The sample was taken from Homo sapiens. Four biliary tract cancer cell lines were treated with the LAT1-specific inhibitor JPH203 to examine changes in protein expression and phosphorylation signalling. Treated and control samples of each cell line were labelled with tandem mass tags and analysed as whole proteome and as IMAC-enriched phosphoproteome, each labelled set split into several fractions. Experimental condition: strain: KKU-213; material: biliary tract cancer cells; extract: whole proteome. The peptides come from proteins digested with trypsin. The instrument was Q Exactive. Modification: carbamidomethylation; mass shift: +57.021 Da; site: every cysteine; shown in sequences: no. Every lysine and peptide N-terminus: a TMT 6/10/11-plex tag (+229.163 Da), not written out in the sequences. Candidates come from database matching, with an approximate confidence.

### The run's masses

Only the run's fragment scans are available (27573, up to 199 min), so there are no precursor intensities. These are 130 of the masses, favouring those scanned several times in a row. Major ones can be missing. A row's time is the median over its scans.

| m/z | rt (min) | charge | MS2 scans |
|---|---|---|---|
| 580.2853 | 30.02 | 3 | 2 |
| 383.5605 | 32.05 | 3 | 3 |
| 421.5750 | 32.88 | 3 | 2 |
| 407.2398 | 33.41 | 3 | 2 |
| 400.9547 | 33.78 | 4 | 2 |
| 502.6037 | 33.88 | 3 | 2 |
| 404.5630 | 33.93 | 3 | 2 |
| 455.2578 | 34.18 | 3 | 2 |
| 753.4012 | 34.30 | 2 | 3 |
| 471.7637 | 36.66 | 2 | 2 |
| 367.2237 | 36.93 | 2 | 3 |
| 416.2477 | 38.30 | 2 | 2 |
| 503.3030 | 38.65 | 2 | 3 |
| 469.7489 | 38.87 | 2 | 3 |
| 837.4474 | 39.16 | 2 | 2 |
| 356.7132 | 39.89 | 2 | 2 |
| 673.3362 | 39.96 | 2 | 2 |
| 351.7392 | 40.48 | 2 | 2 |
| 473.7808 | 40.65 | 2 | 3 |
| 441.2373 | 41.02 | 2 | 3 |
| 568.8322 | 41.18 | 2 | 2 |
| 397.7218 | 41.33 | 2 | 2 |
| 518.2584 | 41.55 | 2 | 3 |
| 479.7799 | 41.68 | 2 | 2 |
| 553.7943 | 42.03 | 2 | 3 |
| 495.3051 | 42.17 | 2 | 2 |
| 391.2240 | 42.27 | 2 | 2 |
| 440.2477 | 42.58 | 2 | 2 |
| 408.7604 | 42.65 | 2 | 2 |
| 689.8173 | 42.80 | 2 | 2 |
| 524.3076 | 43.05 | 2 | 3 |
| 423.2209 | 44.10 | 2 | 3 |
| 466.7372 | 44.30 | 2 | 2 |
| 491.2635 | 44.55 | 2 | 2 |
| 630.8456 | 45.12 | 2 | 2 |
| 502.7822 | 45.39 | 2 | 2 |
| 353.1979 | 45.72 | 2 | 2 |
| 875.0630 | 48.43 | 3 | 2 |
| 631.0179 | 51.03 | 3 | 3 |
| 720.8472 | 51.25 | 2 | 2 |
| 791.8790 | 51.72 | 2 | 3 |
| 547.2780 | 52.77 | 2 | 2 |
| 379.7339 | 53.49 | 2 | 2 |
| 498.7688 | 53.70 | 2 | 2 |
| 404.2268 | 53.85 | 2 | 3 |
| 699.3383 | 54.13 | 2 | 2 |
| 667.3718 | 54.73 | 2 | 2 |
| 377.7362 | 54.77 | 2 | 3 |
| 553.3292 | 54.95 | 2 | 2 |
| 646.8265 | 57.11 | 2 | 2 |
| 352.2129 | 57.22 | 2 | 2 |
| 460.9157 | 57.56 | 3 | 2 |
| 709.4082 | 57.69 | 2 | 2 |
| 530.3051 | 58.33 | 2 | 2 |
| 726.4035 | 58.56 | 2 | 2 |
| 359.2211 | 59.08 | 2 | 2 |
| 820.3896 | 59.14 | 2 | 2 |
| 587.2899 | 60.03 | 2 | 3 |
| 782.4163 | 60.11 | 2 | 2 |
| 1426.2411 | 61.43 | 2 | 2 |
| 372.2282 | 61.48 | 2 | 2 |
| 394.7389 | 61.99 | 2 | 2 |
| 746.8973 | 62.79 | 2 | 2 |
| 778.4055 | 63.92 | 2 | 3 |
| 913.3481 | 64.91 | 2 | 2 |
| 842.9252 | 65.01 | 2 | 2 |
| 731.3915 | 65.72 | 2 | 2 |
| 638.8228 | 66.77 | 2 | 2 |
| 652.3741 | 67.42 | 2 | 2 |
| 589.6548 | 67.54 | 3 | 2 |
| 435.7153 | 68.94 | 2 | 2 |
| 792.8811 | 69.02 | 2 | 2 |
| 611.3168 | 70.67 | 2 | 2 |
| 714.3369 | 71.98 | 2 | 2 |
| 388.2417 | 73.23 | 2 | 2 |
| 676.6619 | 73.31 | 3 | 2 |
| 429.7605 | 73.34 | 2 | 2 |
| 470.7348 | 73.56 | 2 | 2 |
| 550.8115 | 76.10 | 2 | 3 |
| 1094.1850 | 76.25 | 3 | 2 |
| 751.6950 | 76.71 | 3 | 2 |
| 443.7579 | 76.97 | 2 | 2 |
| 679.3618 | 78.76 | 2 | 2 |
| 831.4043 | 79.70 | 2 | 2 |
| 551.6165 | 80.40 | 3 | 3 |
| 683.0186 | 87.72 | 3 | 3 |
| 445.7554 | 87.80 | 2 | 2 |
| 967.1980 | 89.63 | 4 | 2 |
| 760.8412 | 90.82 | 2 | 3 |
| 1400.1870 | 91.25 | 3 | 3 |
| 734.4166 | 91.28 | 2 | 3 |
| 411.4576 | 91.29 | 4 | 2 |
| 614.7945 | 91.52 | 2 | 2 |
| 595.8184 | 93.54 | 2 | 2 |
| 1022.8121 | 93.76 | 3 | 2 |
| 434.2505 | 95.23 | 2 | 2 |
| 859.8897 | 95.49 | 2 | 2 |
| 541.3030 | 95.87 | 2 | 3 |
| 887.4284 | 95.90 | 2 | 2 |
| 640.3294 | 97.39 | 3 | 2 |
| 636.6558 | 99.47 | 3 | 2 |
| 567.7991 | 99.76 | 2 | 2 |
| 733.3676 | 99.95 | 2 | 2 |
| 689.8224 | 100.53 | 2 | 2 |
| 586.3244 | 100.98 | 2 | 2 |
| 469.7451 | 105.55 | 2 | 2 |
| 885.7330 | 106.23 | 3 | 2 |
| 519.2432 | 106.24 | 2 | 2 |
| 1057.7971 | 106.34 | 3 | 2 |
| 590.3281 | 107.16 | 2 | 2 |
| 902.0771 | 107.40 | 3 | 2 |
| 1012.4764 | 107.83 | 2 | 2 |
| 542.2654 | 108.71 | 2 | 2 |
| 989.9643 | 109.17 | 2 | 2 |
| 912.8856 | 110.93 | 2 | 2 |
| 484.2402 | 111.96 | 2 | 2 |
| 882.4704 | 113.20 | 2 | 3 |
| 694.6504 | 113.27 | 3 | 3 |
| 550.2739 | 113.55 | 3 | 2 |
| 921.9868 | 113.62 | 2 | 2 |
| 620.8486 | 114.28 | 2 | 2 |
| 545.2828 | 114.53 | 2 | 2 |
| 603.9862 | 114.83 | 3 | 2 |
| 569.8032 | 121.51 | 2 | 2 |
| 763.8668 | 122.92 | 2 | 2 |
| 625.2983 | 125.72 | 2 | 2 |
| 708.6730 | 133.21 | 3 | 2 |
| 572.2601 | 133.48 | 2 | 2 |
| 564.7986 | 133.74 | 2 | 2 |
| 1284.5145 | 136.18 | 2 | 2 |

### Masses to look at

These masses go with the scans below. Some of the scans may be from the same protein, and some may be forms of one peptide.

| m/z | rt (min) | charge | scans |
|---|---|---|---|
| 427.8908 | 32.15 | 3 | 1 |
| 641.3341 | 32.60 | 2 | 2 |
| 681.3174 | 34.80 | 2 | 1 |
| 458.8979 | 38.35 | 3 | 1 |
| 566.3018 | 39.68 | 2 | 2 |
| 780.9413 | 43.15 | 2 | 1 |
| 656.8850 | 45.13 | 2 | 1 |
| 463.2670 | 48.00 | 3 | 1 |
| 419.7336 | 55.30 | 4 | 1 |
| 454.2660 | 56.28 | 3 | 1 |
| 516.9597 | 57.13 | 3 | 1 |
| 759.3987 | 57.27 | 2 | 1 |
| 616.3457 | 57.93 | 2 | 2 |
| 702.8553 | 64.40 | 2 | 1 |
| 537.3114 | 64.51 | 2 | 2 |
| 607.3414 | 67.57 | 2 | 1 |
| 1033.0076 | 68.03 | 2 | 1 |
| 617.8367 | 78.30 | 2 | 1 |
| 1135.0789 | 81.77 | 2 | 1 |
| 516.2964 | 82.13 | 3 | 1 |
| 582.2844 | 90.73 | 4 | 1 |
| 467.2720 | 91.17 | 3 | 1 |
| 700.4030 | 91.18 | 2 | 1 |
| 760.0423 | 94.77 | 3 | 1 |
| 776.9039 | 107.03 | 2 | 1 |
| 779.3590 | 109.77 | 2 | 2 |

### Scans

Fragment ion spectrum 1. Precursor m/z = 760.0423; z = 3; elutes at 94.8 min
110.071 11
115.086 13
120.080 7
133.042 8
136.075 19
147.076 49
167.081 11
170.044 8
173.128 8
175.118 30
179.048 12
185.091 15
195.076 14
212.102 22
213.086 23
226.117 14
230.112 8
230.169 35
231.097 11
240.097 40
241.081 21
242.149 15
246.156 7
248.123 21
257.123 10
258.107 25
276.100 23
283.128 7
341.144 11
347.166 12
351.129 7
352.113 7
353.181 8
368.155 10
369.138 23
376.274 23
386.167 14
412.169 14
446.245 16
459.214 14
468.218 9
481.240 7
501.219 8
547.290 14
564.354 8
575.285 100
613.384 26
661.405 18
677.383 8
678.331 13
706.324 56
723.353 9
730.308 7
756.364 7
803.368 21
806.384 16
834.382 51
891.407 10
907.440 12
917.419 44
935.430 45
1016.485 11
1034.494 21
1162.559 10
Putative IDs: {"SEEMQTVQQEQLLQETQ": "99%"}
Protein: Plectin (PLEC, Q15149)
Fragment ions:
y1+ 147.076
y2-H2O+ 230.112
intact tag 230.169
y2-NH3+ 231.097
y2+ 248.123
internal QQE-H2O 368.155
internal QQE 386.167
b2+ 446.245
a3+ 547.290
b3+ 575.285
a4+ 678.331
b4+ 706.324
a5+ 806.384
b5+ 834.382
a6+ 907.440
b6-H2O+ 917.419
b6+ 935.430
b7-H2O+ 1016.485
b7+ 1034.494
b8+ 1162.559

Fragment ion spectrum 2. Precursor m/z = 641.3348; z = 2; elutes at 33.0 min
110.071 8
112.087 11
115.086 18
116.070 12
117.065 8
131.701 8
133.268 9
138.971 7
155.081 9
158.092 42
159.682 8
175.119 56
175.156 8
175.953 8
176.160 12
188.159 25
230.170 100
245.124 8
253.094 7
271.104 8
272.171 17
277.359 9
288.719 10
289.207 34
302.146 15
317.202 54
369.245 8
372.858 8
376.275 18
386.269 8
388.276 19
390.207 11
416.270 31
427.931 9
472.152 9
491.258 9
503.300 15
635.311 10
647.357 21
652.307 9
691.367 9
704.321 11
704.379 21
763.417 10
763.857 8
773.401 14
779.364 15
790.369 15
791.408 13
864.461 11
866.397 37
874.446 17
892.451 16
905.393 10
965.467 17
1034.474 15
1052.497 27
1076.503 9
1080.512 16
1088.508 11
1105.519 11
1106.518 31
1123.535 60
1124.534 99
Putative IDs: {"SVSGSGSTAGSR": "99%"}
Protein: Plectin (PLEC, Q15149)
Fragment ions:
imm. R-NH3 112.087
y1-NH3+ 158.092
y1+ 175.119
intact tag 230.170
y2-NH3+ 245.124
a1+ 289.207
y3-NH3+ 302.146
b1+ 317.202
a2+ 388.276
y4+ 390.207
b2+ 416.270
y5+ 491.258
b3+ 503.300
y7+ 635.311
b5+ 647.357
b6+ 704.379
a7+ 763.417
b7-H2O+ 773.401
y9+ 779.364
b7+ 791.408
a8+ 864.461
y10+ 866.397
b8-H2O+ 874.446
b8+ 892.451
y11+ 965.467

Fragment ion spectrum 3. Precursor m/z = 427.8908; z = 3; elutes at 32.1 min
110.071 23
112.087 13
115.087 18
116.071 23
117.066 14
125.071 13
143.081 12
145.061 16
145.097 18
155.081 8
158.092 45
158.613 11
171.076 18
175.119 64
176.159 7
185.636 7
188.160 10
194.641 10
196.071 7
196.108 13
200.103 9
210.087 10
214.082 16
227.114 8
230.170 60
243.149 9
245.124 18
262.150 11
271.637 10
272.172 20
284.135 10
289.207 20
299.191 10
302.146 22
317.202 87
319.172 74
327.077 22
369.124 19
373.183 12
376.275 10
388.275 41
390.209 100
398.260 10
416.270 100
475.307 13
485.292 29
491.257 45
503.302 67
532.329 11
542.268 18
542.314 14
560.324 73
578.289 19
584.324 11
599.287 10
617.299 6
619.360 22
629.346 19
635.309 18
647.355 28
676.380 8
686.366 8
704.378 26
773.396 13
Same neutral mass as scan 2, in a different charge state. The peaks in common include that scan's b2+, b3+, b5+, b6+, y1+, y4+, y5+ and y7+.
Putative IDs: {"SVSGSGSTAGSR": "99%"}
Protein: Plectin (PLEC, Q15149)
Fragment ions:
imm. R-NH3 112.087
internal SG-CO 117.066
internal SG 145.061
y1-NH3+ 158.092
y1+ 175.119
intact tag 230.170
y2-NH3+ 245.124
y2+ 262.150
a1+ 289.207
y3-NH3+ 302.146
b1+ 317.202
y3+ 319.172
y4-NH3+ 373.183
a2+ 388.275
y4+ 390.209
b2-H2O+ 398.260
b2+ 416.270
a3+ 475.307
b3-H2O+ 485.292
y5+ 491.257
b3+ 503.302
a4+ 532.329
b4-H2O+ 542.314
b4+ 560.324
y6+ 578.289
y7-H2O+ 617.299
a5+ 619.360
b5-H2O+ 629.346
y7+ 635.309
b5+ 647.355
a6+ 676.380
b6-H2O+ 686.366
b6+ 704.378
b7-H2O+ 773.396

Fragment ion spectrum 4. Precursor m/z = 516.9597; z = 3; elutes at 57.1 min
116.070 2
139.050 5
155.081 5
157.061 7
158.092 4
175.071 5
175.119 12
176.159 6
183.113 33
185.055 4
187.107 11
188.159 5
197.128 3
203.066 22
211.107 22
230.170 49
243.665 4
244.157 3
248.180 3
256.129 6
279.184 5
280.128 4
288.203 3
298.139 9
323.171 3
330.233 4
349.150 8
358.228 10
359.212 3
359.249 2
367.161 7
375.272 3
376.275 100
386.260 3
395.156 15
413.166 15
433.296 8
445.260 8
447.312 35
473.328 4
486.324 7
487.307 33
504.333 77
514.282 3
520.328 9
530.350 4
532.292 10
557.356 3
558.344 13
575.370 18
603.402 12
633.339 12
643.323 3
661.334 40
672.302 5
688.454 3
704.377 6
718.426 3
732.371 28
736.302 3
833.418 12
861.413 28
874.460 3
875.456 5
Putative IDs: {"QSSEAEIQAK": "99%"}
Protein: Plectin (PLEC, Q15149)
Fragment ions:
intact tag 230.170
a1+ 330.233
b1+ 358.228
y1-NH3+ 359.249
y1+ 376.275
b2+ 445.260
y2+ 447.312
b3-H2O+ 514.282
b3+ 532.292
y3-H2O+ 557.356
y3-NH3+ 558.344
y3+ 575.370
a4+ 633.339
b4-H2O+ 643.323
b4+ 661.334
y4+ 688.454
a5+ 704.377
b5+ 732.371
a6+ 833.418
b6+ 861.413

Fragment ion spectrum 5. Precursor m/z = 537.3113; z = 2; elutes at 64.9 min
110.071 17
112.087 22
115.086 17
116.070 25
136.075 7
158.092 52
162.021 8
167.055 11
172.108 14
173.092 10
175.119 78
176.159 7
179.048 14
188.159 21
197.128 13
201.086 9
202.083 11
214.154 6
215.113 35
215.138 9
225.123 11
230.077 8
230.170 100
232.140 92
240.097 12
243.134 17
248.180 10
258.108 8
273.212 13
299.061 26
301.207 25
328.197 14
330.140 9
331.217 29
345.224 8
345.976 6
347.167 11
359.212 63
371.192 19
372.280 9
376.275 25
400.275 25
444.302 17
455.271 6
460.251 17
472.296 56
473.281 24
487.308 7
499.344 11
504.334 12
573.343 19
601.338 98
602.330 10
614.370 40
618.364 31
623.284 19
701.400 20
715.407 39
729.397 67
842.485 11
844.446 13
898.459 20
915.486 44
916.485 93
Putative IDs: {"ELEQLGR": "95%"}
Protein: Plectin (PLEC, Q15149) (or a close relative)
Fragment ions:
imm. R-NH3 112.087
y1-NH3+ 158.092
y1+ 175.119
y2-NH3+ 215.113
internal LE-CO 215.138
internal LE-H2O 225.123
intact tag 230.170
y2+ 232.140
internal EQ-H2O 240.097
internal LE 243.134
internal EQ 258.108
y3-NH3+ 328.197
a1+ 331.217
y3+ 345.224
b1+ 359.212
internal LEQ 371.192
a2+ 444.302
y4-H2O+ 455.271
b2+ 472.296
y4+ 473.281
a3+ 573.343
b3+ 601.338
y5+ 602.330
a4+ 701.400
y6+ 715.407
b4+ 729.397
b5+ 842.485

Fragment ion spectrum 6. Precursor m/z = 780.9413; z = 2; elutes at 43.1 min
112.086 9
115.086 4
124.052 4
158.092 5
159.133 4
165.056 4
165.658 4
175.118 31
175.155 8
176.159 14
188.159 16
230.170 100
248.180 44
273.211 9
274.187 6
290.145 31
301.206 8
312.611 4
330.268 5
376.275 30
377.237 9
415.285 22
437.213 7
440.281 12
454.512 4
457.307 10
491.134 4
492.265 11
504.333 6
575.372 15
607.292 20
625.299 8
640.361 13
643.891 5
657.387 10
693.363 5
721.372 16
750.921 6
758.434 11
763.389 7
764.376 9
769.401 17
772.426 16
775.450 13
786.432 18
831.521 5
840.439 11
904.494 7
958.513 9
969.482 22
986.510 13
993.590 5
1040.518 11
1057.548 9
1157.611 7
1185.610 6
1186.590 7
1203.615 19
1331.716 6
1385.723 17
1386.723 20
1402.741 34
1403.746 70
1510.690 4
Putative IDs: {"ARAEEAEAQK": "99%"}
Protein: Plectin (PLEC, Q15149)
Fragment ions:
imm. R-NH3 112.086
intact tag 230.170
a1+ 273.211
b1+ 301.206
y1+ 376.275
b2-NH3+ 440.281
b2+ 457.307
y2+ 504.333
y3+ 575.372
b4-NH3+ 640.361
b4+ 657.387
a5+ 758.434
b5-NH3+ 769.401
prec-NH3++ 772.426
y5+ 775.450
b5+ 786.432
b6-NH3+ 840.439
y6+ 904.494
a7+ 958.513
b7-NH3+ 969.482
b7+ 986.510
b8-NH3+ 1040.518
b8+ 1057.548
a9+ 1157.611
b9+ 1185.610

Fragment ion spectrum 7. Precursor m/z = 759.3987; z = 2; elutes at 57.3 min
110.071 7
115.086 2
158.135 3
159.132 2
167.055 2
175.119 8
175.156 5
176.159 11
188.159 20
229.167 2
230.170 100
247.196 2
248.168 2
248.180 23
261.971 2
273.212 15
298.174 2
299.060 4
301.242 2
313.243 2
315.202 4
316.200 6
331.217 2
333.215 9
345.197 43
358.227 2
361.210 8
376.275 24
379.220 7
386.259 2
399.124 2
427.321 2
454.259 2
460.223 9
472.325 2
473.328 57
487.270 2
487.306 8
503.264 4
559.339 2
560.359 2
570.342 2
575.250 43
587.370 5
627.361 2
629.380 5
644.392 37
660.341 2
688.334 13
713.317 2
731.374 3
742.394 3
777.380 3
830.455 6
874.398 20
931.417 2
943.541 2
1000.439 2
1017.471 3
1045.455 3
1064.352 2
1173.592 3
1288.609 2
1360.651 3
Putative IDs: {"N(deam)DDIADGNPK": "99%"}
Protein: Plectin (PLEC, Q15149)
Fragment ions:
intact tag 230.170
b1+ 345.197
y1+ 376.275
b2+ 460.223
y2+ 473.328
y3-NH3+ 570.342
b3+ 575.250
y3+ 587.370
y4-NH3+ 627.361
y4+ 644.392
a4+ 660.341
b4+ 688.334
y5-NH3+ 742.394
y6+ 830.455
b6+ 874.398
b7+ 931.417
y7+ 943.541
a8+ 1017.471
b8+ 1045.455
y9+ 1173.592

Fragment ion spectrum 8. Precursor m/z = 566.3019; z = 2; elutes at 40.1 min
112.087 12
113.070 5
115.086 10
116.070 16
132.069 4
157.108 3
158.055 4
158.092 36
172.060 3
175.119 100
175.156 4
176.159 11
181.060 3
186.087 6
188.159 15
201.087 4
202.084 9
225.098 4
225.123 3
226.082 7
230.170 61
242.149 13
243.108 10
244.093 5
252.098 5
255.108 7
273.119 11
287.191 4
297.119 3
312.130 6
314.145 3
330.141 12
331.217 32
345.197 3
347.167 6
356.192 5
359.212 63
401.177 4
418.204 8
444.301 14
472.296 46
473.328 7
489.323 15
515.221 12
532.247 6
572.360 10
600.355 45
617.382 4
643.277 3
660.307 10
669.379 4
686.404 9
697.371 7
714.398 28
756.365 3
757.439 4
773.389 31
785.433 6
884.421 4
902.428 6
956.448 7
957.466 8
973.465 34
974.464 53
Putative IDs: {"ELQNAGDR": "99%"}
Protein: Plectin (PLEC, Q15149)
Fragment ions:
imm. R-NH3 112.087
y1-H2O+ 157.108
y1-NH3+ 158.092
y1+ 175.119
internal NA 186.087
intact tag 230.170
internal LQ 242.149
internal QN 243.108
internal AGD 244.093
y2-NH3+ 273.119
internal QNA 314.145
y3-NH3+ 330.141
a1+ 331.217
y3+ 347.167
internal LQN 356.192
b1+ 359.212
y4-NH3+ 401.177
y4+ 418.204
a2+ 444.301
b2+ 472.296
y5-NH3+ 515.221
y5+ 532.247
a3+ 572.360
b3+ 600.355
y6-NH3+ 643.277
y6+ 660.307
a4+ 686.404
b4-NH3+ 697.371
b4+ 714.398
y7-NH3+ 756.365
a5+ 757.439
y7+ 773.389
b5+ 785.433

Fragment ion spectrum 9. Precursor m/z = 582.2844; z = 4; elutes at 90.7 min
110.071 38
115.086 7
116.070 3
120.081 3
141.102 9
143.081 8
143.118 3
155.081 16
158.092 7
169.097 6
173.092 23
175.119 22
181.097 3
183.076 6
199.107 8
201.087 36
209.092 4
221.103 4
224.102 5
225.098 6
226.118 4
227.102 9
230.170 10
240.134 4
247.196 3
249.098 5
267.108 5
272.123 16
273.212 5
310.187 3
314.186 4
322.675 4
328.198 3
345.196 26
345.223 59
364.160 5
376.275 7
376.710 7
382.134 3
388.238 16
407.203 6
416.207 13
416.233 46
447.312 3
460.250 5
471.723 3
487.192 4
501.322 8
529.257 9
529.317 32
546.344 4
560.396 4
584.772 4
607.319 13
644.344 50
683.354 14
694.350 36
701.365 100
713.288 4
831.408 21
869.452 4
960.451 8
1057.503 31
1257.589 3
Putative IDs: {"DALDGPAAEAEPEHSFDGLR": "99%"}
Protein: Plectin (PLEC, Q15149)
Fragment ions:
imm. H 110.071
internal AA-CO 115.086
imm. F 120.081
internal PA-CO 141.102
internal AA 143.081
internal GP 155.081
y1-NH3+ 158.092
internal PA 169.097
internal AE-CO 173.092
y1+ 175.119
internal AE-H2O 183.076
internal EP-CO 199.107
internal AE 201.087
internal EP-H2O 209.092
internal HS 225.098
internal GPA 226.118
internal EP 227.102
intact tag 230.170
internal PAA 240.134
internal EH-H2O 249.098
internal EH 267.108
internal AAE 272.123
y3-NH3+ 328.198
b1+ 345.196
y3+ 345.223
internal PEH 364.160
a2+ 388.238
y7-H2O++ 407.203
y7++ 416.207
b2+ 416.233
y4+ 460.250
y8-H2O++ 471.723
internal HSFD 487.192
a3+ 501.322
y9++ 529.257
b3+ 529.317
y10-H2O++ 584.772
y5+ 607.319
b4+ 644.344
b5-H2O+ 683.354
y6+ 694.350
b5+ 701.365
internal PEHSFD 713.288
y7+ 831.408
b7+ 869.452
y8+ 960.451
y9+ 1057.503
y11+ 1257.589

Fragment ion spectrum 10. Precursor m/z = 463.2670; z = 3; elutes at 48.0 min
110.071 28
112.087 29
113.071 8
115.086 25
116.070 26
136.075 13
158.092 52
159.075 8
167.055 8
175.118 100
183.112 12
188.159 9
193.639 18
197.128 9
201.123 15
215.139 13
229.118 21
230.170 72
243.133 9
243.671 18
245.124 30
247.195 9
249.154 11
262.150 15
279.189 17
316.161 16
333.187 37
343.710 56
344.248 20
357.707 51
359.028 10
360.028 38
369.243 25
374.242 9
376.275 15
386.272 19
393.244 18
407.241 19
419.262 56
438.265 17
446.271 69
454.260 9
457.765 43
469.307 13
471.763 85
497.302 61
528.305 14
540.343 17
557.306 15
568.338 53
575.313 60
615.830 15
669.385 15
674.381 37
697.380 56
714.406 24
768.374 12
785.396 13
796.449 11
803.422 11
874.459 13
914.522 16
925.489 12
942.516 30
Putative IDs: {"RQAEVELASR": "99%"}
Protein: Plectin (PLEC, Q15149)
Fragment ions:
imm. R-NH3 112.087
y1-NH3+ 158.092
internal AS 159.075
y1+ 175.118
b1++ 193.639
internal EV-CO 201.123
internal EL-CO 215.139
internal EV 229.118
intact tag 230.170
internal EL 243.133
y2-NH3+ 245.124
b2-NH3++ 249.154
y2+ 262.150
y3-NH3+ 316.161
y3+ 333.187
b4++ 357.707
b1+ 386.272
b5++ 407.241
y4+ 446.271
b6++ 471.763
b2-NH3+ 497.302
b7++ 528.305
y5-H2O+ 557.306
b3-NH3+ 568.338
y5+ 575.313
y6+ 674.381
b4-NH3+ 697.380
b4+ 714.406
b5-NH3+ 796.449
y7+ 803.422
y8+ 874.459
a6+ 914.522
b6-NH3+ 925.489
b6+ 942.516

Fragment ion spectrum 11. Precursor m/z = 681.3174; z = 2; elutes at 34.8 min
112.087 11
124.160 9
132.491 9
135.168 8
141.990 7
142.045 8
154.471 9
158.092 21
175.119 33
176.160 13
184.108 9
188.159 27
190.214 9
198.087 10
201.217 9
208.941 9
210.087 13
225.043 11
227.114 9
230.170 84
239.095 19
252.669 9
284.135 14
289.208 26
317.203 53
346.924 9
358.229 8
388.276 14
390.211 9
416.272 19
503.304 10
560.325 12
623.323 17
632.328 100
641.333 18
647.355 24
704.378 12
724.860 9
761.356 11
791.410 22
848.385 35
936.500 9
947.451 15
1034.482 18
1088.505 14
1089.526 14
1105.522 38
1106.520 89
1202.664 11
Compared with scan 2, the neutral mass is about 79.97 Da heavier. Shared peaks include scan 2's b1+, b2+, b3+, b5+, b6+, b7+, y1+ and y4+.
Putative IDs: {"SVSGSGST(ph)AGSR": "60%", "SVSGSGSTAGS(ph)R": "25%", "SVSGSGS(ph)TAGSR": "10%"}
The peaks do not settle the modification site.
Protein: Plectin (PLEC, Q15149)
Fragment ions (best match):
imm. R-NH3 112.087
y1-NH3+ 158.092
y1+ 175.119
intact tag 230.170
a1+ 289.208
b1+ 317.203
a2+ 388.276
y4+ 390.211
b2+ 416.272
b3+ 503.304
b4+ 560.325
prec-H3PO4++ 632.328
b5+ 647.355
b6+ 704.378
y9-H3PO4+ 761.356
b7+ 791.410
y10-H3PO4+ 848.385
y11-H3PO4+ 947.451

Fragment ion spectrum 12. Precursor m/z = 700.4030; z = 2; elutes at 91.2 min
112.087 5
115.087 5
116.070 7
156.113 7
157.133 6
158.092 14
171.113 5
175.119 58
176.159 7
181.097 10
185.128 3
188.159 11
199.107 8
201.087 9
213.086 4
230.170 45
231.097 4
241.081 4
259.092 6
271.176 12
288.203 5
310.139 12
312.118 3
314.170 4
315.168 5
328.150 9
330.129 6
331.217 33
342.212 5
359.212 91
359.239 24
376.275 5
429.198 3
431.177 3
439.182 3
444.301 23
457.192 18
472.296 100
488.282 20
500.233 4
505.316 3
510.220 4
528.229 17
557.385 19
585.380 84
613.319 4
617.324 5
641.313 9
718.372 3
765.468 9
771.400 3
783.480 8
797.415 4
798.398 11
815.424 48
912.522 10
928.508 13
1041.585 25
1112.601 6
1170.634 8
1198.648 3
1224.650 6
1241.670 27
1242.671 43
Putative IDs: {"ELIPTEEALR": "99%"}
Protein: Plectin (PLEC, Q15149)
Fragment ions:
imm. R-NH3 112.087
internal AL-CO 157.133
y1-NH3+ 158.092
internal PT-CO 171.113
y1+ 175.119
internal PT-H2O 181.097
internal AL 185.128
internal PT 199.107
internal EA 201.087
internal TE-H2O 213.086
intact tag 230.170
internal TE 231.097
internal EE-H2O 241.081
internal EE 259.092
y2-NH3+ 271.176
y2+ 288.203
internal PTE-H2O 310.139
internal EEA-H2O 312.118
internal EAL 314.170
internal PTE 328.150
internal EEA 330.129
a1+ 331.217
y3-NH3+ 342.212
b1+ 359.212
y3+ 359.239
internal TEEA 431.177
a2+ 444.301
internal PTEE 457.192
b2+ 472.296
y4+ 488.282
internal PTEEA 528.229
a3+ 557.385
b3+ 585.380
y5+ 617.324
internal PTEEAL 641.313
y6+ 718.372
b5-H2O+ 765.468
b5+ 783.480
y7-H2O+ 797.415
y7-NH3+ 798.398
y7+ 815.424
b6+ 912.522
y8+ 928.508
b8+ 1112.601

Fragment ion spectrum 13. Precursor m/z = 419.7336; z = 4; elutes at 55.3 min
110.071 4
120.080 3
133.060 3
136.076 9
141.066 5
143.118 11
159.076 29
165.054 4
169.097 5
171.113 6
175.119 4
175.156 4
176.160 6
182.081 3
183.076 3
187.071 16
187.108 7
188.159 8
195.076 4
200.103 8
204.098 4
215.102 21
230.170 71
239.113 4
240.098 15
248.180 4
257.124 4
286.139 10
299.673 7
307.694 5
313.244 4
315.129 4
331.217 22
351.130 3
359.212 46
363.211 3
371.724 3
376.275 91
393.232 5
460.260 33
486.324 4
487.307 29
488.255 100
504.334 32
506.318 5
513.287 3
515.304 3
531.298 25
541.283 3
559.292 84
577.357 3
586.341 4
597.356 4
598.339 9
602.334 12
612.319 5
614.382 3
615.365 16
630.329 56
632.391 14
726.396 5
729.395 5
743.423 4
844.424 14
Putative IDs: {"EEAAVDAQQQK selected as M+1": "99%"}
Protein: Plectin (PLEC, Q15149)
Fragment ions:
internal AV-CO 143.118
internal DA-CO 159.076
internal AV 171.113
internal DA 187.071
internal VD-CO 187.108
internal AQ 200.103
internal VD 215.102
intact tag 230.170
internal QQ 257.124
internal AVD 286.139
internal DAQ 315.129
a1+ 331.217
b1+ 359.212
y1+ 376.275
a2+ 460.260
y2-H2O+ 486.324
y2-NH3+ 487.307
b2+ 488.255
y2+ 504.334
a3+ 531.298
b3-H2O+ 541.283
b3+ 559.292
a4+ 602.334
b4-H2O+ 612.319
y3-H2O+ 614.382
y3-NH3+ 615.365
b4+ 630.329
y3+ 632.391
b5+ 729.395
y4-NH3+ 743.423
b6+ 844.424

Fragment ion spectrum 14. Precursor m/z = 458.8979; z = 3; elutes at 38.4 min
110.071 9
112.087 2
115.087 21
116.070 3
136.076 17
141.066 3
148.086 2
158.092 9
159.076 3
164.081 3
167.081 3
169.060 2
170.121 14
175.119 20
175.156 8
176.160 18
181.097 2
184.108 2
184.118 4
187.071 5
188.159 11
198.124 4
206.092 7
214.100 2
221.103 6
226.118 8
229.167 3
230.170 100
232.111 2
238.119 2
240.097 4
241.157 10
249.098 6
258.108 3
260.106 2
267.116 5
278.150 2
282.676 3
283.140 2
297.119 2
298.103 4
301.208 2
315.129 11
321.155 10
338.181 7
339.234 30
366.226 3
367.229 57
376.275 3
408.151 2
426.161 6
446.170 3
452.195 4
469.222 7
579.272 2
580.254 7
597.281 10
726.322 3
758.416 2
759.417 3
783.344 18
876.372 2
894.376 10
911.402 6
Putative IDs: {"HPQGEQMYR": "99%"}
Protein: Plectin (PLEC, Q15149)
Fragment ions:
imm. H 110.071
imm. R-NH3 112.087
imm. Y 136.076
y1-NH3+ 158.092
internal GE-CO 159.076
internal GE-H2O 169.060
y1+ 175.119
b1++ 184.118
internal GE 187.071
internal PQ-CO 198.124
internal PQ 226.118
intact tag 230.170
internal QM-CO 232.111
internal EQ-H2O 240.097
internal EQ 258.108
internal QM 260.106
internal PQG 283.140
internal QGE-H2O 297.119
internal QGE 315.129
y2-NH3+ 321.155
y2+ 338.181
a1+ 339.234
b1+ 367.229
internal GEQM 446.170
y3-NH3+ 452.195
y3+ 469.222
y4-H2O+ 579.272
y4-NH3+ 580.254
y4+ 597.281
y5+ 726.322
y6+ 783.344
y7-NH3+ 894.376
y7+ 911.402

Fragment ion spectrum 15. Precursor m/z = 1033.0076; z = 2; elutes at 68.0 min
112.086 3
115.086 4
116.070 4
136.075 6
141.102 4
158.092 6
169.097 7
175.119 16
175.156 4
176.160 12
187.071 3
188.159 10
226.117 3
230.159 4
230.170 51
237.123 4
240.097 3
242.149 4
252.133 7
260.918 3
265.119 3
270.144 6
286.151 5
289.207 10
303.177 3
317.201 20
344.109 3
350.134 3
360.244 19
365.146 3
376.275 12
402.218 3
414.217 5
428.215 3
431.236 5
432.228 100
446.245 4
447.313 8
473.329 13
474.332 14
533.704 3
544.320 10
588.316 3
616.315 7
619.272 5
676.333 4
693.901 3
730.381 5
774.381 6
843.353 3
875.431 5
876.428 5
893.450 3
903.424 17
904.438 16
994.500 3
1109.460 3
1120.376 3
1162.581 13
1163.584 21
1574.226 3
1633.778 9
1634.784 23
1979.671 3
Putative IDs: {"SDPSTGEPATYGELQQR": "99%"}
Protein: Plectin (PLEC, Q15149)
Fragment ions:
imm. R-NH3 112.086
imm. Y 136.075
internal PA-CO 141.102
y1-NH3+ 158.092
internal PA 169.097
y1+ 175.119
internal GE 187.071
intact tag 230.170
internal TY-CO 237.123
internal LQ 242.149
internal PAT-H2O 252.133
internal TY 265.119
internal PAT 270.144
y2-NH3+ 286.151
a1+ 289.207
y2+ 303.177
b1+ 317.201
internal YGE 350.134
b2-H2O+ 414.217
internal GELQ 428.215
y3+ 431.236
b2+ 432.228
y4+ 544.320
a4+ 588.316
b4+ 616.315
internal PATYGE 619.272
y6+ 730.381
b6+ 774.381
y7-H2O+ 875.431
y7-NH3+ 876.428
y7+ 893.450
b7+ 903.424
y8+ 994.500
y10+ 1162.581
y15+ 1633.778
b14+ 1634.784

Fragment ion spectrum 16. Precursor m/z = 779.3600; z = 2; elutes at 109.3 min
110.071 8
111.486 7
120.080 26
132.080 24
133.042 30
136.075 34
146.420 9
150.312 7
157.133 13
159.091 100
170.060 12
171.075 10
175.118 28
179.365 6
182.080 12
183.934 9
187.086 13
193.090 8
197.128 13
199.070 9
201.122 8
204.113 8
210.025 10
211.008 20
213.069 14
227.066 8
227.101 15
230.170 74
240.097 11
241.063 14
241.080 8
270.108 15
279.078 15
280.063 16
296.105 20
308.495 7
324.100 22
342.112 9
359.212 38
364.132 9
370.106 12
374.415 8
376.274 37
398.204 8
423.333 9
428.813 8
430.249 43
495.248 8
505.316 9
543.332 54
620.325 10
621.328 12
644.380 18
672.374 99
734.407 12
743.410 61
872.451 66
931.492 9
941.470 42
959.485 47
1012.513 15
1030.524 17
Putative IDs: {"EALEAESAWCY": "99%"}
Protein: Plectin (PLEC, Q15149)
Fragment ions:
imm. C(cam) 133.042
imm. Y 136.075
imm. W 159.091
y1+ 182.080
intact tag 230.170
y2-H2O+ 324.100
y2+ 342.112
b1+ 359.212
b2+ 430.249
b3+ 543.332
a4+ 644.380
b4+ 672.374
b5+ 743.410
b6+ 872.451
a7+ 931.492
b7-H2O+ 941.470
b7+ 959.485
b8-H2O+ 1012.513
b8+ 1030.524

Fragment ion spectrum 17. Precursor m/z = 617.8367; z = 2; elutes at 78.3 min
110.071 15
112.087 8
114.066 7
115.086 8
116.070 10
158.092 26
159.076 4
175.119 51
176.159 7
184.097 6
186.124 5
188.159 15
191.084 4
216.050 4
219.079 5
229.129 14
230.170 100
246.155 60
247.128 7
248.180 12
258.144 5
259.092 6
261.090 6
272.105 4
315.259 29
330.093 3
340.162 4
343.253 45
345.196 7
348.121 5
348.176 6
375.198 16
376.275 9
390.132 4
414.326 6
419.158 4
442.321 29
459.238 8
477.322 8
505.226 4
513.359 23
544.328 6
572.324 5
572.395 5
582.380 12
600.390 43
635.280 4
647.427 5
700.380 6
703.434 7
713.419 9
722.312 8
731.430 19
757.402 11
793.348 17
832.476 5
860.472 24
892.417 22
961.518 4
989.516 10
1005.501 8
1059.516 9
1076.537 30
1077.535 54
Putative IDs: {"LVASMEEAR": "99%"}
Protein: Plectin (PLEC, Q15149)
Fragment ions:
imm. R-NH3 112.087
y1-NH3+ 158.092
internal AS 159.076
y1+ 175.119
internal SM-CO 191.084
internal SM 219.079
y2-NH3+ 229.129
intact tag 230.170
y2+ 246.155
internal VAS 258.144
internal EE 259.092
internal ME 261.090
a1+ 315.259
b1+ 343.253
internal SME 348.121
y3+ 375.198
internal MEE 390.132
a2+ 414.326
internal ASME 419.158
b2+ 442.321
b3+ 513.359
a4+ 572.395
b4-H2O+ 582.380
b4+ 600.390
y5+ 635.280
a5+ 703.434
b5-H2O+ 713.419
y6+ 722.312
b5+ 731.430
y7+ 793.348
a6+ 832.476
b6+ 860.472
y8+ 892.417
a7+ 961.518
b7+ 989.516

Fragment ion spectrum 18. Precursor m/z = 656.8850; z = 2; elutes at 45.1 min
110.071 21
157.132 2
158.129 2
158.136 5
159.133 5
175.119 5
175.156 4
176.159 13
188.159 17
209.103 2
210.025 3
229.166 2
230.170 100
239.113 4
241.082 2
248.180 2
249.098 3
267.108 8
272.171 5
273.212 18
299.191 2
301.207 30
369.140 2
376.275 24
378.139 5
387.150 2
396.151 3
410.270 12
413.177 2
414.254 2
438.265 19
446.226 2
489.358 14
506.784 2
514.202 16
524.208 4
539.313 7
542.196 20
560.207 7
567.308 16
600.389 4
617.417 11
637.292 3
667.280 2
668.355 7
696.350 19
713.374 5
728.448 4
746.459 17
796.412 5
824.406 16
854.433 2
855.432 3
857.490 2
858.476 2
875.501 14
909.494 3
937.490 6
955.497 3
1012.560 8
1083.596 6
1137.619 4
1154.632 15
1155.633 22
Putative IDs: {"AHEEQLK": "99%"}
Protein: Plectin (PLEC, Q15149)
Fragment ions:
imm. H 110.071
intact tag 230.170
internal HE-CO 239.113
internal HE-H2O 249.098
internal HE 267.108
a1+ 273.212
b1+ 301.207
internal EEQ-H2O 369.140
y1+ 376.275
internal HEE-H2O 378.139
internal EEQ 387.150
internal HEE 396.151
a2+ 410.270
b2+ 438.265
y2+ 489.358
y6++ 506.784
internal HEEQ 524.208
a3+ 539.313
b3+ 567.308
y3-NH3+ 600.389
y3+ 617.417
a4+ 668.355
b4+ 696.350
y4-H2O+ 728.448
y4+ 746.459
a5+ 796.412
b5+ 824.406
y5-H2O+ 857.490
y5-NH3+ 858.476
y5+ 875.501
a6+ 909.494
b6+ 937.490
y6+ 1012.560

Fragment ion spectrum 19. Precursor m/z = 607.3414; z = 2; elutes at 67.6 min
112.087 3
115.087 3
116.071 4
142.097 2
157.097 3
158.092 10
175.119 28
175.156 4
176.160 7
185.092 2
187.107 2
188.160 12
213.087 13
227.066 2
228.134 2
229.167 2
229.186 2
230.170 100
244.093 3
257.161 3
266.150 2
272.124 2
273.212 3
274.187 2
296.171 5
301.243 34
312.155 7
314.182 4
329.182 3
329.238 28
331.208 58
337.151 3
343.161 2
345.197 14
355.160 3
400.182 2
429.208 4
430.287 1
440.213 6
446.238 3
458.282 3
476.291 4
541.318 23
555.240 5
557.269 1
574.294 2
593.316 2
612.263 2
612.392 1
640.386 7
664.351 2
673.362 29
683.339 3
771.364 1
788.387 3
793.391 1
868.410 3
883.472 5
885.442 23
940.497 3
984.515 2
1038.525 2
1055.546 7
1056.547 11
Putative IDs: {"VPDVQDGVR": "99%"}
Protein: Plectin (PLEC, Q15149)
Fragment ions:
imm. R-NH3 112.087
internal GV 157.097
y1-NH3+ 158.092
y1+ 175.119
internal PD-CO 185.092
internal PD 213.087
internal VQ 228.134
intact tag 230.170
internal QD 244.093
y2-NH3+ 257.161
internal DGV 272.124
y2+ 274.187
a1+ 301.243
internal PDV 312.155
y3-NH3+ 314.182
b1+ 329.238
y3+ 331.208
internal DVQ 343.161
internal VQDG 400.182
y4-NH3+ 429.208
internal PDVQ 440.213
y4+ 446.238
b3+ 541.318
internal PDVQD 555.240
y5-NH3+ 557.269
y5+ 574.294
internal PDVQDG 612.263
a4+ 612.392
b4+ 640.386
y6+ 673.362
y7-NH3+ 771.364
y7+ 788.387
y8-NH3+ 868.410
b6+ 883.472
y8+ 885.442
b7+ 940.497

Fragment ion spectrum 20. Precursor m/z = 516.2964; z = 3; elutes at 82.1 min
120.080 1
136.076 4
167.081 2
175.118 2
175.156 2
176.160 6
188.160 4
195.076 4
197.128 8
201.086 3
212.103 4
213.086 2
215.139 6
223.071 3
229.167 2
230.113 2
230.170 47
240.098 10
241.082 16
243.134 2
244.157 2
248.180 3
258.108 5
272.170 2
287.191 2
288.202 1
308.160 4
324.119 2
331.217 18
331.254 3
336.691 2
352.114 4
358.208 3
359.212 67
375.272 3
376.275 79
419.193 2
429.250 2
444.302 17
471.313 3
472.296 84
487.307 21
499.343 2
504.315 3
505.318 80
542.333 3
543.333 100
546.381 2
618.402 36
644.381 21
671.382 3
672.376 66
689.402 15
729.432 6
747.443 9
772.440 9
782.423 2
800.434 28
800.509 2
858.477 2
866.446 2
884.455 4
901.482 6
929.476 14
Putative IDs: {"ELAEQELEK": "99%"}
Protein: Plectin (PLEC, Q15149)
Fragment ions:
internal AE 201.086
internal EL-CO 215.139
internal EQ-CO 230.113
intact tag 230.170
internal EQ-H2O 240.098
internal EL 243.134
y2-H2O++ 244.157
internal EQ 258.108
a1+ 331.217
b1+ 359.212
y1+ 376.275
y5-H2O++ 429.250
a2+ 444.302
b2+ 472.296
y2-H2O+ 487.307
y2+ 505.318
b3+ 543.333
y3+ 618.402
a4+ 644.381
b4+ 672.376
y4-H2O+ 729.432
y4+ 747.443
a5+ 772.440
b5-H2O+ 782.423
b5+ 800.434
y5-NH3+ 858.477
a6+ 901.482
b6+ 929.476

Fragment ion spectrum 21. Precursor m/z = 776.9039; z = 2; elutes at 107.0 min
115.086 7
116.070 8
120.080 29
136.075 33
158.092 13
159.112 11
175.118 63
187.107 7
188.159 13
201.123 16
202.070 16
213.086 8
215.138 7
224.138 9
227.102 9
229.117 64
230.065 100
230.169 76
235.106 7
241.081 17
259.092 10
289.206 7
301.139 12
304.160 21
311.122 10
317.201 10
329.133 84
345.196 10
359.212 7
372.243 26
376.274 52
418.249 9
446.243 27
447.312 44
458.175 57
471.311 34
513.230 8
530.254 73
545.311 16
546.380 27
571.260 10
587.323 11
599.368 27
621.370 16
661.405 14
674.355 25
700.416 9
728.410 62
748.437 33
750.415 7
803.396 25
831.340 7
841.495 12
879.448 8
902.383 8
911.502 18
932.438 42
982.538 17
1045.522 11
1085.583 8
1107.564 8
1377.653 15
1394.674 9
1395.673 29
Putative IDs: {"SQ(deam)VEEELFSVR": "99%"}
Protein: Plectin (PLEC, Q15149)
Fragment ions:
imm. F 120.080
y1-NH3+ 158.092
y1+ 175.118
intact tag 230.169
a1+ 289.206
b1+ 317.201
a2+ 418.249
b2+ 446.243
b3+ 545.311
y5+ 621.370
b4+ 674.355
y6+ 750.415
b5+ 803.396
y7+ 879.448
b6+ 932.438
b7+ 1045.522
y9+ 1107.564

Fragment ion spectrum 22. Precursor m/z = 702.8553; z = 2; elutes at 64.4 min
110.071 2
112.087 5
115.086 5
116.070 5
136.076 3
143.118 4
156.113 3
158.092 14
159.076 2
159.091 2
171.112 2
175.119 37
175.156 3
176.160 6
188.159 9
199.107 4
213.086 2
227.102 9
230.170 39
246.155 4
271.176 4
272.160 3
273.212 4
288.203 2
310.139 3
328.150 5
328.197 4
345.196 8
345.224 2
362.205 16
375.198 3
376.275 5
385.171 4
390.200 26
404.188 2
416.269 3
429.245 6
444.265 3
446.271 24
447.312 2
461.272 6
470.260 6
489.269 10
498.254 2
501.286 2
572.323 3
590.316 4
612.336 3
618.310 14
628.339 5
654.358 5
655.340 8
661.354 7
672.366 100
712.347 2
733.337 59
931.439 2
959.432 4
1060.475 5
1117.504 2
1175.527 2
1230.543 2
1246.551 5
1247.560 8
Putative IDs: {"CVEDPETGLR": "99%"}
Protein: Plectin (PLEC, Q15149)
Fragment ions:
imm. R-NH3 112.087
internal GL-CO 143.118
y1-NH3+ 158.092
internal TG 159.076
internal GL 171.112
y1+ 175.119
internal PE-CO 199.107
internal DP 213.086
internal PE 227.102
intact tag 230.170
y2-NH3+ 271.176
internal TGL 272.160
y2+ 288.203
internal PET-H2O 310.139
internal PET 328.150
y3-NH3+ 328.197
y3+ 345.224
a1+ 362.205
internal PETG 385.171
b1+ 390.200
y4-NH3+ 429.245
y4+ 446.271
a2+ 461.272
b2+ 489.269
internal PETGL 498.254
a3+ 590.316
b3+ 618.310
y6-H2O+ 654.358
y6-NH3+ 655.340
y6+ 672.366
b4+ 733.337
a6+ 931.439
b6+ 959.432
b7+ 1060.475
b8+ 1117.504

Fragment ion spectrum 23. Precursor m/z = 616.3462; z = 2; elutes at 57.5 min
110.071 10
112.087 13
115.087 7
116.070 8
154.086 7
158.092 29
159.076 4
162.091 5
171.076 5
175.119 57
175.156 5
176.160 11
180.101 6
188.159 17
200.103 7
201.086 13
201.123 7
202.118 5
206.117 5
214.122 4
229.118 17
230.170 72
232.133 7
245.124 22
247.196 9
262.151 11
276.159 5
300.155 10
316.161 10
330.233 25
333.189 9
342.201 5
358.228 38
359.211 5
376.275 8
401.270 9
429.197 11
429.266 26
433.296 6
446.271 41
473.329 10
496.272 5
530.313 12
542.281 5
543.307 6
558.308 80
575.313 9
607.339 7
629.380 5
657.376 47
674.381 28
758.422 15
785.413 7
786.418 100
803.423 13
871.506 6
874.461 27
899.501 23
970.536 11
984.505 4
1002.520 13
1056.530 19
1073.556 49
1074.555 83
Relative to scan 10, the neutral mass is about 156.10 Da lighter. The peaks in common include scan 10's y1+, y2+, y3+, y4+, y5+, y6+, y7+ and y8+. Moved by the same mass: scan 10's b4+ to 558.308 (b3+ here), b6+ to 786.418 (b5+ here).
Putative IDs: {"QAEVELASR": "99%"}
Protein: Plectin (PLEC, Q15149)
Fragment ions:
imm. R-NH3 112.087
y1-NH3+ 158.092
internal AS 159.076
y1+ 175.119
internal AE 201.086
internal EV-CO 201.123
internal EV 229.118
intact tag 230.170
y2-NH3+ 245.124
y2+ 262.151
internal AEV 300.155
y3-NH3+ 316.161
a1+ 330.233
y3+ 333.189
internal VEL 342.201
b1+ 358.228
a2+ 401.270
internal AEVE 429.197
b2+ 429.266
y4+ 446.271
a3+ 530.313
b3+ 558.308
y5+ 575.313
prec-H2O++ 607.339
a4+ 629.380
b4+ 657.376
y6+ 674.381
a5+ 758.422
y7-H2O+ 785.413
b5+ 786.418
y7+ 803.423
a6+ 871.506
y8+ 874.461
b6+ 899.501
b7+ 970.536

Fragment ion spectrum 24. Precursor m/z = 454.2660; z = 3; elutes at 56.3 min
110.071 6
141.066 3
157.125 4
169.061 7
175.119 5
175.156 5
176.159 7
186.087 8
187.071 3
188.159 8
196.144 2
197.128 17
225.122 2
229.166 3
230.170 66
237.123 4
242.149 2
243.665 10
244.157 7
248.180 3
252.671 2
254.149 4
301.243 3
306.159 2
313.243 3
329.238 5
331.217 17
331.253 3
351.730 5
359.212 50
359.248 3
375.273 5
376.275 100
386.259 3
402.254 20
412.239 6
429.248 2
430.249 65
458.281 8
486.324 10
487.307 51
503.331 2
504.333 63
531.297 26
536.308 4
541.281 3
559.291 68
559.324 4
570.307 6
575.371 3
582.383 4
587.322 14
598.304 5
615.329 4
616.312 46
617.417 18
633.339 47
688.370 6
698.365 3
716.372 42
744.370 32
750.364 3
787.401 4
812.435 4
Putative IDs: {"EAEGQLQK": "99%"}
Protein: Plectin (PLEC, Q15149)
Fragment ions:
internal EG-H2O 169.061
internal GQ 186.087
internal EG 187.071
intact tag 230.170
internal QL 242.149
y2-NH3++ 244.157
y2++ 252.671
a1+ 331.217
b1+ 359.212
y1-NH3+ 359.248
y1+ 376.275
a2+ 402.254
b2-H2O+ 412.239
b2+ 430.249
y2-H2O+ 486.324
y2-NH3+ 487.307
y2+ 504.333
a3+ 531.297
b3-H2O+ 541.281
b3+ 559.291
b4-H2O+ 598.304
b4+ 616.312
y3+ 617.417
a5+ 716.372
b5+ 744.370

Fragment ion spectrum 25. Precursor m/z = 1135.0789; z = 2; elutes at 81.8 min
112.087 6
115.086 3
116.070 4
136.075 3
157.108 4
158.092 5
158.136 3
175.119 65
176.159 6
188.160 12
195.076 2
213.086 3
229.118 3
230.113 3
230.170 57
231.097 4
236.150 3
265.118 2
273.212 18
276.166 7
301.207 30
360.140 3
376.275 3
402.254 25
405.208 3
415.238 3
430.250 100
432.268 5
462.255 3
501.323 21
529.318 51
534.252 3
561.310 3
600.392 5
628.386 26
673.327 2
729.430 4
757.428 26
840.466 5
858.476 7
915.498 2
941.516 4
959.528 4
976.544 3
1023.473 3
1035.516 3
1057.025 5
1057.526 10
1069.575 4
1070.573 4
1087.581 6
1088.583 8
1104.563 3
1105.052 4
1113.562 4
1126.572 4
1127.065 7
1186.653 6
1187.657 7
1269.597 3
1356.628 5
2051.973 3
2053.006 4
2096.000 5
Putative IDs: {"AEVVETTQVYTEEETRR": "99%"}
Protein: Plectin (PLEC, Q15149)
Fragment ions:
imm. R-NH3 112.087
imm. Y 136.075
y1-H2O+ 157.108
y1-NH3+ 158.092
y1+ 175.119
internal ET-H2O 213.086
internal EV 229.118
internal TQ 230.113
intact tag 230.170
internal ET 231.097
internal YT 265.118
a1+ 273.212
b1+ 301.207
internal TEE 360.140
a2+ 402.254
y3-NH3+ 415.238
b2+ 430.250
y3+ 432.268
a3+ 501.323
b3+ 529.318
y4+ 561.310
a4+ 600.392
b4+ 628.386
y5-NH3+ 673.327
a5+ 729.430
b5+ 757.428
b6-H2O+ 840.466
b6+ 858.476
b7-H2O+ 941.516
b7+ 959.528
b8-H2O+ 1069.575
b8-H2O+ 13C 1070.573
b8+ 1087.581
b8+ 13C 1088.583
prec-NH3++ 1126.572
prec-NH3++ 13C 1127.065
b9+ 1186.653
b9+ 13C 1187.657

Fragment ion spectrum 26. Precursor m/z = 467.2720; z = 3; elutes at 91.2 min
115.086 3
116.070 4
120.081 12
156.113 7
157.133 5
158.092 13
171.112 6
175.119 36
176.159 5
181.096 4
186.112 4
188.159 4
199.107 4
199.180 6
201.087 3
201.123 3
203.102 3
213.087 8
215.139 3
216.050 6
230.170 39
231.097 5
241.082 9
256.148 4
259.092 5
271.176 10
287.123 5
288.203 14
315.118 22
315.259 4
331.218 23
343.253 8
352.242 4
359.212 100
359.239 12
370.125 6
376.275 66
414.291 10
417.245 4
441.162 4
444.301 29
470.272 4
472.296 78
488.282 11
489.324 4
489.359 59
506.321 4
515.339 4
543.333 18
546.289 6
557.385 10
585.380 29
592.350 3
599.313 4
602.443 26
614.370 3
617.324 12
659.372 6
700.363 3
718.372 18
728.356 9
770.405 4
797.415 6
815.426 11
The same neutral mass as scan 12, in a different charge state and at about the same time. Shared peaks include scan 12's b3+, y1+, y2+, y3+, y4+, y5+, y6+ and y7+.
Putative IDs: {"ELIPTEEALR": "99%"}
Protein: Plectin (PLEC, Q15149)
Fragment ions:
y1-NH3+ 158.092
internal PT-CO 171.112
y1+ 175.119
internal PT-H2O 181.096
internal PT 199.107
internal EA 201.087
internal TE-CO 203.102
internal TE-H2O 213.087
intact tag 230.170
internal TE 231.097
internal EE-H2O 241.082
internal EE 259.092
y2-NH3+ 271.176
y2+ 288.203
a1+ 331.218
b1+ 359.212
y3+ 359.239
a2+ 444.301
y4-H2O+ 470.272
b2+ 472.296
y4+ 488.282
a3+ 557.385
b3+ 585.380
y5-H2O+ 599.313
y5+ 617.324
y6-H2O+ 700.363
y6+ 718.372
y7-H2O+ 797.415
y7+ 815.426
Another precursor seems to contribute: LAEAQIEELR (3+), giving b2+ 414.291, y3+ 417.245, b3+ 543.333, y4+ 546.289, b4+ 614.370, y5+ 659.372

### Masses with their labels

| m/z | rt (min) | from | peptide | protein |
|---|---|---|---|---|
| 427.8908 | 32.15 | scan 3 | SVSGSGSTAGSR | PLEC |
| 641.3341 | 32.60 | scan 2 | SVSGSGSTAGSR | PLEC |
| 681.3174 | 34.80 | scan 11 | SVSGSGST(ph)AGSR (site uncertain) | PLEC |
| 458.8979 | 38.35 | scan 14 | HPQGEQMYR | PLEC |
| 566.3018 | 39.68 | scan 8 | ELQNAGDR | PLEC |
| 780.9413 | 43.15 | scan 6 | ARAEEAEAQK | PLEC |
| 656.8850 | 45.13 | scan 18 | AHEEQLK | PLEC |
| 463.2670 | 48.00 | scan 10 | RQAEVELASR | PLEC |
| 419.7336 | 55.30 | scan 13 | EEAAVDAQQQK selected as M+1 | PLEC |
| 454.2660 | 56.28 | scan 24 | EAEGQLQK | PLEC |
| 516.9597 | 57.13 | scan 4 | QSSEAEIQAK | PLEC |
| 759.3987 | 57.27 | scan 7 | N(deam)DDIADGNPK | PLEC |
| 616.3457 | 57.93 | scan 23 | QAEVELASR | PLEC |
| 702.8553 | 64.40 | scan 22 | CVEDPETGLR | PLEC |
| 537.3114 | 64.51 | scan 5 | ELEQLGR | PLEC (or a close relative) |
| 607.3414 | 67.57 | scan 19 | VPDVQDGVR | PLEC |
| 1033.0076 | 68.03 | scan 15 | SDPSTGEPATYGELQQR | PLEC |
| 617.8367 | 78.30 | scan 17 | LVASMEEAR | PLEC |
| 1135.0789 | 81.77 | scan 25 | AEVVETTQVYTEEETRR | PLEC |
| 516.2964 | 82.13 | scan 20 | ELAEQELEK | PLEC |
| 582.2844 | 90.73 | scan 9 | DALDGPAAEAEPEHSFDGLR | PLEC |
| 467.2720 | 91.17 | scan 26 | ELIPTEEALR | PLEC |
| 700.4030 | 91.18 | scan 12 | ELIPTEEALR | PLEC |
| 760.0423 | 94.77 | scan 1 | SEEMQTVQQEQLLQETQ | PLEC |
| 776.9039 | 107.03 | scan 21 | SQ(deam)VEEELFSVR | PLEC |
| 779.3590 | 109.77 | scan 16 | EALEAESAWCY | PLEC |

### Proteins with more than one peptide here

- Scans 1, 2, 3, 4, 5, 6, 7, 8, 9, 10, 11, 12, 13, 14, 15, 16, 17, 18, 19, 20, 21, 22, 23, 24, 25 and 26: 23 peptides of Plectin (PLEC, Q15149). These scans cover residues 259-268, 402-410, 601-609, 811-818, 870-877, 1244-1250, 1338-1344, 1542-1552, 1564-1573, 1617-1626, 1648-1657, 1825-1833, 2361-2371, 2610-2626, 2685-2693, 2768-2787, 3319-3335, 3667-3676, 3686-3702, 3812-3822, 3926-3935 and 4616-4627 of its 4684 residues. 1 of the peptides could also come from a close relative.